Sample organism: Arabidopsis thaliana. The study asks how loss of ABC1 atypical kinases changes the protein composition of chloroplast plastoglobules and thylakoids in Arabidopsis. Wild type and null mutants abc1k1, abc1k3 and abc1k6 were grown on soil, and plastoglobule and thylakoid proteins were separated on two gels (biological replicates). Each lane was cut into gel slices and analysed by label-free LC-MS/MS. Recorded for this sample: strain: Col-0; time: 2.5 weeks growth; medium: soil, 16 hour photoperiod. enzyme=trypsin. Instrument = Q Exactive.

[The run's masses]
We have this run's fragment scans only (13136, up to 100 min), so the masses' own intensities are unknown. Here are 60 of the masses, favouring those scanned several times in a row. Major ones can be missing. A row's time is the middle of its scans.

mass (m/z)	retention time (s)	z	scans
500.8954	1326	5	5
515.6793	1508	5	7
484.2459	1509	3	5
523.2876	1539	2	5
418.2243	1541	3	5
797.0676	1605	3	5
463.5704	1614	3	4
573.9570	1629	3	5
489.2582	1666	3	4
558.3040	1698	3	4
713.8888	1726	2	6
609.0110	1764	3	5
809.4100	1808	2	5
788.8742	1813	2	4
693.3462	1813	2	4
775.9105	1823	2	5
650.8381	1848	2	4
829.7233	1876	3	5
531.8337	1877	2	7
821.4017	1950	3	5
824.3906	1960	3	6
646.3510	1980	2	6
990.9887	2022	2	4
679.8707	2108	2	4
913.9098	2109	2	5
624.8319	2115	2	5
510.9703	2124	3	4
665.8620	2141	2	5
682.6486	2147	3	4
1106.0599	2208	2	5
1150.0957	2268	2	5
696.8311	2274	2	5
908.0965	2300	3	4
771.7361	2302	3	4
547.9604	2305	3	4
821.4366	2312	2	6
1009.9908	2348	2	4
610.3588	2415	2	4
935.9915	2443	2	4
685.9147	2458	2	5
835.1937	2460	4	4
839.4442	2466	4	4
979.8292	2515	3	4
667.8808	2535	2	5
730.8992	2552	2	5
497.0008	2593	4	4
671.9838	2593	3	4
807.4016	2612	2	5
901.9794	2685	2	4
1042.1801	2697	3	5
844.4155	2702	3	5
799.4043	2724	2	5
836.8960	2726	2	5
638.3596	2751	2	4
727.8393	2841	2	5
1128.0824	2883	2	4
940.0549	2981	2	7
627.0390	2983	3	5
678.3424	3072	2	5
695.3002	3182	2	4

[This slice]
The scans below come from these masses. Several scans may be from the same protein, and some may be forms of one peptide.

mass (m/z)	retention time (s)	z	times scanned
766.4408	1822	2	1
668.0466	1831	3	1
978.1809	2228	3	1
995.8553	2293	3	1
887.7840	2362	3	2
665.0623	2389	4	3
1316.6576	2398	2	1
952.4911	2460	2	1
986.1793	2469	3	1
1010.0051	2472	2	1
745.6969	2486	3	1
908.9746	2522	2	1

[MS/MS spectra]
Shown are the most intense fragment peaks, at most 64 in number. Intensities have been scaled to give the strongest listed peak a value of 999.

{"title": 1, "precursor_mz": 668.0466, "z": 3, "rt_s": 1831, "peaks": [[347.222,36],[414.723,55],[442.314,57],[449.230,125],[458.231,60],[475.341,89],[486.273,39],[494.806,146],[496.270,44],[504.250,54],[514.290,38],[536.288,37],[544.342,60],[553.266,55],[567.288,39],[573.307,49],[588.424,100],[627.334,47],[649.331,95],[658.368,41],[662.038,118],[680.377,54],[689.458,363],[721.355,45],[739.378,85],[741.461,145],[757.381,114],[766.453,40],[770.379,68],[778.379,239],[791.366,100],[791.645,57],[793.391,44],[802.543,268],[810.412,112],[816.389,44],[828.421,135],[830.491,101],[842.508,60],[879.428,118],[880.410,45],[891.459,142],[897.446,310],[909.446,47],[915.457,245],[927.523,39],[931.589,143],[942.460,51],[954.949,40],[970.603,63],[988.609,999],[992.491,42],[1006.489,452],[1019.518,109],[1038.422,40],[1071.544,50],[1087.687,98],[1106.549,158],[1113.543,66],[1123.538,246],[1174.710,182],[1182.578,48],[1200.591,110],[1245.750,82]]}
Match: ENVKNTAASVGEITLKVTK
Certainty: 0.99
Protein: Oxygen-evolving enhancer protein 1-1, chloroplastic (PSBO1, P23321)
Peaks accounted for: 988.609: y9, 689.458: y6, 897.446: b9-H2O, 802.543: y7, 915.457: b9, 1174.710: y11, 494.806: y9++, 931.589: y8, 828.421: b8, 449.230: b9-H2O++, 662.038: precursor-H2O+++, 757.381: b7, 810.412: b8-H2O, 1200.591: b12, 830.491: y16++, 1087.687: y10, 739.378: b7-H2O, 1245.750: y12, 970.603: y9-H2O, 544.342: y10++, 458.231: b9++, 1071.544: b11, 1182.578: b12-H2O, 766.453: y15++, 567.288: b5-H2O

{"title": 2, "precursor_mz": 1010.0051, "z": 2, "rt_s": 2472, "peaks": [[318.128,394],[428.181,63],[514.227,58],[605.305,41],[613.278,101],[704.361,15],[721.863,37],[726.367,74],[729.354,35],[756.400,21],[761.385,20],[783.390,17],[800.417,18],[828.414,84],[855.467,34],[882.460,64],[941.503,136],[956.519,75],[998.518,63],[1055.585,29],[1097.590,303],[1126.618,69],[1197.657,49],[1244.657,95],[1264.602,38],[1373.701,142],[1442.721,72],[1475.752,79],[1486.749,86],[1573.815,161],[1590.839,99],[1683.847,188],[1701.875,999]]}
Match: SKPETGEVIGVFESLQPSD
Certainty: 0.99
Protein: Oxygen-evolving enhancer protein 1-1, chloroplastic (PSBO1, P23321) (or a close relative)
Peaks accounted for: 1701.875: b16, 318.128: y3, 1097.590: b11, 1573.815: b15, 1373.701: b13, 941.503: b9, 1244.657: b12, 828.414: b8, 1442.721: b14-H2O, 998.518: b10, 428.181: y4-H2O, 721.863: b14-H2O++, 800.417: a8

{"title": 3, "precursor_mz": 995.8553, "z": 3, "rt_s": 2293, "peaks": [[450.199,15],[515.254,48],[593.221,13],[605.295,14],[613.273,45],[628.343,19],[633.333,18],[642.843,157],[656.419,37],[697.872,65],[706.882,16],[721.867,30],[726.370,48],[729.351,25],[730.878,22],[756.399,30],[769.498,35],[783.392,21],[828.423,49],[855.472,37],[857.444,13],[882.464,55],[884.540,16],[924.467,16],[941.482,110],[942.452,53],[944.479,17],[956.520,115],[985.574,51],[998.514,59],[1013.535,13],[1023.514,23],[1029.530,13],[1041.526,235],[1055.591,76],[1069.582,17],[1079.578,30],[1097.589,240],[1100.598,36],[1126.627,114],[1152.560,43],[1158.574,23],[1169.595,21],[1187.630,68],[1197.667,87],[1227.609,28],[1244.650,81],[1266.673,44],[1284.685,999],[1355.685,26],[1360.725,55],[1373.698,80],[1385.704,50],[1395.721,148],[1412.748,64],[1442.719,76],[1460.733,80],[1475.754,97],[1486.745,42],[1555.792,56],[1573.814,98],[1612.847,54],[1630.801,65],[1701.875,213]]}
Relative to scan 2, this peptide measures about 966.55 Da heavier. The peaks in common include scan 2's b8, b9, b10, b11, b12, b13, b15 and b16. Shifted by that mass: that scan's y3 to 1284.685 (y12 here).
Match: SKPETGEVIGVFESLQPSDTDLGAK[Carbamidomethyl]VPK
Certainty: 0.65
Other contenders: SKPETGEVIGVFESLQPSDTDLGAKVPK[Carbamidomethyl], probability 0.05
The site of the modification is ambiguous.
Protein: Oxygen-evolving enhancer protein 1-1, chloroplastic (PSBO1, P23321) (or a close relative), if the peptide is right
Peaks accounted for (first sequence): 1284.685: y12, 1097.589: b11, 1701.875: b16, 642.843: y12++, 1395.721: y13-NH3, 941.482: b9, 1573.814: b15, 1244.650: b12, 1373.698: b13, 1460.733: b14, 1442.719: b14-H2O, 1187.630: y11, 697.872: y13-H2O++, 1412.748: y13, 998.514: b10, 1555.792: b15-H2O, 1612.847: y15, 985.574: y9, 1385.704: y26++, 828.423: b8, 1266.673: y12-H2O, 656.419: y6, 1100.598: y10, 769.498: y7, 721.867: b14-H2O++, 1079.578: y20++, 1227.609: b12-NH3, 1355.685: b13-H2O, 729.351: b7, 730.878: b14++, 924.467: b9-NH3, 706.882: y13++

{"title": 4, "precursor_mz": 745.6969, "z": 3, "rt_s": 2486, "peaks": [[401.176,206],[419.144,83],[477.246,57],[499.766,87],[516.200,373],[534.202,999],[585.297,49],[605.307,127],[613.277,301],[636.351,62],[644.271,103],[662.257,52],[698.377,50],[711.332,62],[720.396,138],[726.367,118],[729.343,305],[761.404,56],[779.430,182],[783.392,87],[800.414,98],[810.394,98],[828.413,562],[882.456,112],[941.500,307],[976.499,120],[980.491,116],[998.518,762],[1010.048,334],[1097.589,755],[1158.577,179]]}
Compared with scan 2, this peptide measures about 216.07 Da heavier. Shared peaks include scan 2's b8, b9, b10 and b11. Moved by the same mass: scan 2's y3 to 534.202 (y5 here).
Match: SKPETGEVIGVFESLQPSDTD
Certainty: 0.90
Protein: Oxygen-evolving enhancer protein 1-1, chloroplastic (PSBO1, P23321) (or a close relative)
Peaks accounted for: 534.202: y5, 998.518: b10, 1097.589: b11, 828.413: b8, 516.200: y5-H2O, 941.500: b9, 729.343: b7, 980.491: b10-H2O, 810.394: b8-H2O, 800.414: a8, 499.766: b10++, 419.144: y4-H2O, 711.332: b7-H2O, 662.257: y6

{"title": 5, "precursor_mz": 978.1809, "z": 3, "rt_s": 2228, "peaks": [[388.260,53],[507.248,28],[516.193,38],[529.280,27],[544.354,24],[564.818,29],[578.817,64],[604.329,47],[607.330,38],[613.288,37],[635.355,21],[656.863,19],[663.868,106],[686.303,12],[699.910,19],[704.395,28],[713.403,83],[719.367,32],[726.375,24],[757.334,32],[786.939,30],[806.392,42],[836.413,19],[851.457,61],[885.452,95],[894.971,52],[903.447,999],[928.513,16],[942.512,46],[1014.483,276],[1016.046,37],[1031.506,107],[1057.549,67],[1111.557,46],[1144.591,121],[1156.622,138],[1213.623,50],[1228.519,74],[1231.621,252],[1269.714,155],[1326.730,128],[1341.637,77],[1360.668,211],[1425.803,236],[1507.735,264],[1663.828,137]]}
Match: VTKSKPETGEVIGVFESLQPSDTDLGAK
Certainty: 0.99
Protein: Oxygen-evolving enhancer protein 1-1, chloroplastic (PSBO1, P23321)
Peaks accounted for: 903.447: y9, 1014.483: y10-NH3, 1507.735: y14, 1231.621: y12, 1425.803: b14, 1360.668: y13, 1269.714: b12, 1156.622: b11, 1663.828: y16, 1326.730: b13, 1144.591: y11, 1031.506: y10, 663.868: b13++, 713.403: b14++, 1057.549: b10, 578.817: b11++, 851.457: b16++, 388.260: y4, 894.971: b17++, 1213.623: y12-H2O, 604.329: y6, 942.512: b18-H2O++, 806.392: y8, 516.193: int. PSDTD, 613.288: int. PETGEV, 719.367: y7, 786.939: b15++, 704.395: b14-H2O++, 507.248: y10-H2O++, 529.280: b10++, 544.354: b5, 635.355: b12++, 928.513: b9

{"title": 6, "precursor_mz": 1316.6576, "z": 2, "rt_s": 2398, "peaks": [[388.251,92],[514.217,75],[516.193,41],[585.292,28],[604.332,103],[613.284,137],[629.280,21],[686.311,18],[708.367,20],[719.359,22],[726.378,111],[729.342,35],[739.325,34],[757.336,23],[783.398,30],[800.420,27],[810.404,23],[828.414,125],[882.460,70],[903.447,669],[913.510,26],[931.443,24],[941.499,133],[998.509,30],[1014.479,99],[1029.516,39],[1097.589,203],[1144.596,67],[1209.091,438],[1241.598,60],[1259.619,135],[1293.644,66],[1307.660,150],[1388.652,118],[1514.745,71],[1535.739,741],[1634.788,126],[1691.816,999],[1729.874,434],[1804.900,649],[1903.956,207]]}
Relative to scan 5, the neutral mass is about 300.22 Da lighter. Recurring here: scan 5's y4, y6, y7, y9 and y11.
Match: SKPETGEVIGVFES[Formyl]LQPSDTDLGAK
Certainty: 0.90
Protein: Oxygen-evolving enhancer protein 1-1, chloroplastic (PSBO1, P23321) (or a close relative)
Peaks accounted for: 1691.816: y16, 1535.739: y14, 903.447: y9, 1804.900: y17, 1209.091: y23++, 1729.874: b16, 1903.956: y18, 1097.589: b11, 1307.660: precursor-H2O++, 613.284: int. PETGEV, 1259.619: y12, 941.499: b9, 1634.788: y15, 828.414: b8, 1388.652: y13, 604.332: y6, 1014.479: y10-NH3, 388.251: y4, 514.217: int. PETGE, 1144.596: y11, 1241.598: y12-H2O, 516.193: int. PSDTD, 729.342: b7, 998.509: b10, 800.420: a8, 810.404: b8-H2O, 719.359: y7, 629.280: int. PSDTDL, 686.311: y13-NH3++

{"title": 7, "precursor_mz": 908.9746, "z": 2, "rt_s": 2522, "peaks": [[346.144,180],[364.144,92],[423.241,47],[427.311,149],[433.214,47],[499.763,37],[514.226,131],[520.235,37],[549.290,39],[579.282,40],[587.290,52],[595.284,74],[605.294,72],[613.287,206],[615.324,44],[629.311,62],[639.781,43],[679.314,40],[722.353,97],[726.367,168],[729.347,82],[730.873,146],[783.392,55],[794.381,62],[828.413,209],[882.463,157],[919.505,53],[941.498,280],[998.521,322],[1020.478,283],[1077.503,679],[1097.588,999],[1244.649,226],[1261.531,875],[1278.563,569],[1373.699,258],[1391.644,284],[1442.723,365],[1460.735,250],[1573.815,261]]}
Compared with scan 2, the neutral mass is about 202.06 Da lighter. The peaks in common include scan 2's b8, b9, b10, b11, b12, b13 and b15.
Match: SKPETGEVIGVFESLQP
Certainty: 0.99
Protein: Oxygen-evolving enhancer protein 1-1, chloroplastic (PSBO1, P23321) (or a close relative)
Peaks accounted for: 1097.588: b11, 1442.723: b14-H2O, 998.521: b10, 941.498: b9, 1573.815: b15, 1373.699: b13, 1460.735: b14, 1244.649: b12, 828.413: b8, 613.287: int. PETGEV, 730.873: b14++, 722.353: b14-NH3++, 729.347: b7, 499.763: b10++

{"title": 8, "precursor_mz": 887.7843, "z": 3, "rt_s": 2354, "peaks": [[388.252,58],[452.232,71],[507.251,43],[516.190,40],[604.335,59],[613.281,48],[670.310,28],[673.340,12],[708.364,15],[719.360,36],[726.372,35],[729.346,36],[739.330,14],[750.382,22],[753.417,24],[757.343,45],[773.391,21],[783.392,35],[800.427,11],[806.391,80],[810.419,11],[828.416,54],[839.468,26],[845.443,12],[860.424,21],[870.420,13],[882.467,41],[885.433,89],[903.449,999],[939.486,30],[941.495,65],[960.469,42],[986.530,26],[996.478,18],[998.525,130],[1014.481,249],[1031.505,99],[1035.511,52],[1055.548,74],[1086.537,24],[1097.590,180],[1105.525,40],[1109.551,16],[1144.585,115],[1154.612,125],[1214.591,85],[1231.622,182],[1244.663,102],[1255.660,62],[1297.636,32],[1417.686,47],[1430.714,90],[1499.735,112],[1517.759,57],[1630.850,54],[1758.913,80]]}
Compared with scan 6, this peptide measures about 29.03 Da heavier. The peaks in common include that scan's b9, b10, b11, y4, y6, y7, y9 and y11. Moved by the same mass: that scan's b16 to 1758.913, y13 to 1417.686.
Match: SKPETGEVIGVFE[Carbamidomethyl]SLQPSDTDLGAK
Certainty: 0.90
Protein: Oxygen-evolving enhancer protein 1-1, chloroplastic (PSBO1, P23321) (or a close relative)
Peaks accounted for: 903.449: y9, 1014.481: y10-NH3, 1231.622: y12, 1097.590: b11, 998.525: b10, 1144.585: y11, 1499.735: b14-H2O, 1244.663: b12, 1031.505: y10, 1430.714: b13, 885.433: y9-H2O, 1214.591: y12-NH3, 1758.913: b16, 806.391: y8, 452.232: y9++, 941.495: b9, 604.335: y6, 388.252: y4, 1517.759: b14, 1630.850: b15, 828.416: b8, 1417.686: y13, 507.251: y10-H2O++, 719.360: y7, 729.346: b7, 750.382: b14-H2O++

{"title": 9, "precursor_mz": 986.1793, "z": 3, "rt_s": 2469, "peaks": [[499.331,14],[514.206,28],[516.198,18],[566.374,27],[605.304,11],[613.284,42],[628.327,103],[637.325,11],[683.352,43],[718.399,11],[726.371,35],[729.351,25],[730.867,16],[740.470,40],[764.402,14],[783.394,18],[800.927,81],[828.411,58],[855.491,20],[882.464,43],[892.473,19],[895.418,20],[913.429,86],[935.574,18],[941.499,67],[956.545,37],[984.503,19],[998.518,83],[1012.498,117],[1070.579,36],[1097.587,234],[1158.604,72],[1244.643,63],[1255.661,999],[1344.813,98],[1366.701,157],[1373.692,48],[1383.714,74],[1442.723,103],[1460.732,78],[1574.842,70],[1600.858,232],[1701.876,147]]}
Against scan 6, this peptide measures about 324.22 Da heavier. Shared peaks include scan 6's b7, b8, b9, b10 and b11.
Match: SKPETGEVIGVFESLQPSDTDLGAK[Formyl]VPK
Certainty: 0.90
Protein: Oxygen-evolving enhancer protein 1-1, chloroplastic (PSBO1, P23321) (or a close relative)
Peaks accounted for: 1255.661: y12, 1097.587: b11, 1366.701: y13-NH3, 1701.876: b16, 628.327: y12++, 1442.723: b14-H2O, 998.518: b10, 1460.732: b14, 1383.714: y13, 1158.604: y11, 941.499: b9, 1244.643: b12, 828.411: b8, 1373.692: b13, 683.352: y13-H2O++, 613.284: int. PETGEV, 740.470: y7, 956.545: y9, 729.351: b7, 855.491: y8, 516.198: int. PSDTD, 730.867: b14++, 499.331: y4

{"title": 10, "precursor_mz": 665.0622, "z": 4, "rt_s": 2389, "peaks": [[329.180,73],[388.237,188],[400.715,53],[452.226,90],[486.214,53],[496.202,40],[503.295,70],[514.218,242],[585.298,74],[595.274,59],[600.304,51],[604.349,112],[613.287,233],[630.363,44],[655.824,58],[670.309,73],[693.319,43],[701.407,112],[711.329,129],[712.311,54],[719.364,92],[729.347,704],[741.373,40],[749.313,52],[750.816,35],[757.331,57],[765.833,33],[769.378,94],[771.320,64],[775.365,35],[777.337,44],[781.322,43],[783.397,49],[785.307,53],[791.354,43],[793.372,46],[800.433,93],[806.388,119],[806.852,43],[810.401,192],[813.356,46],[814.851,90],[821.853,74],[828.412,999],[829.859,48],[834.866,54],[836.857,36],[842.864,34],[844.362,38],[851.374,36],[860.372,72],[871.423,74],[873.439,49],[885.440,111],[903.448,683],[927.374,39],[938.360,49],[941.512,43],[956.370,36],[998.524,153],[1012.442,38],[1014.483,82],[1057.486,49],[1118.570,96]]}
Match: SKPETGEVIGVFESLQPSDTDLGAK with an iron(III) ion in place of three protons (+52.911 Da); the site is not settled
Certainty: 0.40
Protein: Oxygen-evolving enhancer protein 1-1, chloroplastic (PSBO1, P23321) (or a close relative), if the peptide is right
Peaks accounted for: 828.412: b8, 729.347: b7, 903.448: y9, 514.218: int. PETGE, 613.287: int. PETGEV, 810.401: b8-H2O, 998.524: b10, 711.329: b7-H2O, 806.388: y8, 885.440: y9-H2O, 719.364: y7, 452.226: y9++, 1014.483: y10-NH3, 821.853: y15-NH3++, 503.295: y5, 757.331: b14++, 712.311: b7-NH3, 600.304: b6, 941.512: b9

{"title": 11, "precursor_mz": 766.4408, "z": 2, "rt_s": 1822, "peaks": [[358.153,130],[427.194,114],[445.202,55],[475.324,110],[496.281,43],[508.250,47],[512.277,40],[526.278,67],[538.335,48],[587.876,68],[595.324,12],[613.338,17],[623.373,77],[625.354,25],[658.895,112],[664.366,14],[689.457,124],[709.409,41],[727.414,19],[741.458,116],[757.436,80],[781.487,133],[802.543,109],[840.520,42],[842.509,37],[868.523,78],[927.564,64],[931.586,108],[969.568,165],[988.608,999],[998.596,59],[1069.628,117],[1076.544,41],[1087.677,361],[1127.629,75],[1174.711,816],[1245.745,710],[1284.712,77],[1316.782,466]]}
Relative to scan 1, the neutral mass is about 470.25 Da lighter. Shared peaks include that scan's y6, y7, y8, y9, y10, y11 and y12. Shifted by that mass: scan 1's b9 to 445.202 (b5 here).
Match: NTAASVGEITLKVTK
Certainty: 0.99
Protein: Oxygen-evolving enhancer protein 1-1, chloroplastic (PSBO1, P23321)
Peaks accounted for: 988.608: y9, 1174.711: y11, 1245.745: y12, 1316.782: y13, 1087.677: y10, 689.457: y6, 427.194: b5-H2O, 658.895: y13++, 475.324: y4, 802.543: y7, 931.586: y8, 757.436: precursor-H2O++, 623.373: y12++, 1284.712: b13, 445.202: b5

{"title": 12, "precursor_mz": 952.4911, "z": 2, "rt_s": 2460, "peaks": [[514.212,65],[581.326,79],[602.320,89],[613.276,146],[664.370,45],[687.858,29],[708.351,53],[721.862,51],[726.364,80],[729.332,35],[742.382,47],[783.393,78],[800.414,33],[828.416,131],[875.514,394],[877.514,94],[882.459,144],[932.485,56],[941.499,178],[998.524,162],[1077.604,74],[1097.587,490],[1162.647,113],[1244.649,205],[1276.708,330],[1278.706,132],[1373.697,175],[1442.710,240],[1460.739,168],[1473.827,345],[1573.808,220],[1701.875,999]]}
Relative to scan 7, this peptide measures about 87.03 Da heavier. Shared peaks include that scan's b8, b9, b10, b11, b12, b13, b14 and b15.
Match: SKPETGEVIGVFESLQPS
Certainty: 0.99
Protein: Oxygen-evolving enhancer protein 1-1, chloroplastic (PSBO1, P23321) (or a close relative)
Peaks accounted for: 1701.875: b16, 1097.587: b11, 1442.710: b14-H2O, 1573.808: b15, 1244.649: b12, 941.499: b9, 1373.697: b13, 1460.739: b14, 998.524: b10, 828.416: b8, 721.862: b14-H2O++, 729.332: b7, 800.414: a8

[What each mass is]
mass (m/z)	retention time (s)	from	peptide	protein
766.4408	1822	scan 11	NTAASVGEITLKVTK	PSBO1
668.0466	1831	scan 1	ENVKNTAASVGEITLKVTK	PSBO1
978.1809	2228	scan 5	VTKSKPETGEVIGVFESLQPSDTDLGAK	PSBO1
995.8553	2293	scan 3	SKPETGEVIGVFESLQPSDTDLGAK[Carbamidomethyl]VPK (uncertain)	PSBO1 (or a close relative), if the peptide is right
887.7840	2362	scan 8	SKPETGEVIGVFE[Carbamidomethyl]SLQPSDTDLGAK	PSBO1 (or a close relative)
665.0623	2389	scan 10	SKPETGEVIGVFESLQPSDTDLGAK + an iron(III) ion in place of three protons (+52.911 Da) (site open) (only a guess)	PSBO1 (or a close relative), if the peptide is right
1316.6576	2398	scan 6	SKPETGEVIGVFES[Formyl]LQPSDTDLGAK	PSBO1 (or a close relative)
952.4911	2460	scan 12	SKPETGEVIGVFESLQPS	PSBO1 (or a close relative)
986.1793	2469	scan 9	SKPETGEVIGVFESLQPSDTDLGAK[Formyl]VPK	PSBO1 (or a close relative)
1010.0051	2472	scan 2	SKPETGEVIGVFESLQPSD	PSBO1 (or a close relative)
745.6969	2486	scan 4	SKPETGEVIGVFESLQPSDTD	PSBO1 (or a close relative)
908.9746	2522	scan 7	SKPETGEVIGVFESLQP	PSBO1 (or a close relative)

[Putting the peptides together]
- Scans 1, 2, 4, 5, 6, 7, 8, 9, 11 and 12: 9 peptides of Oxygen-evolving enhancer protein 1-1, chloroplastic (PSBO1, P23321). These scans cover residues 273-319 of its 332 residues. 6 of the peptides could also come from a close relative. Scans 3 and 10 may belong here too.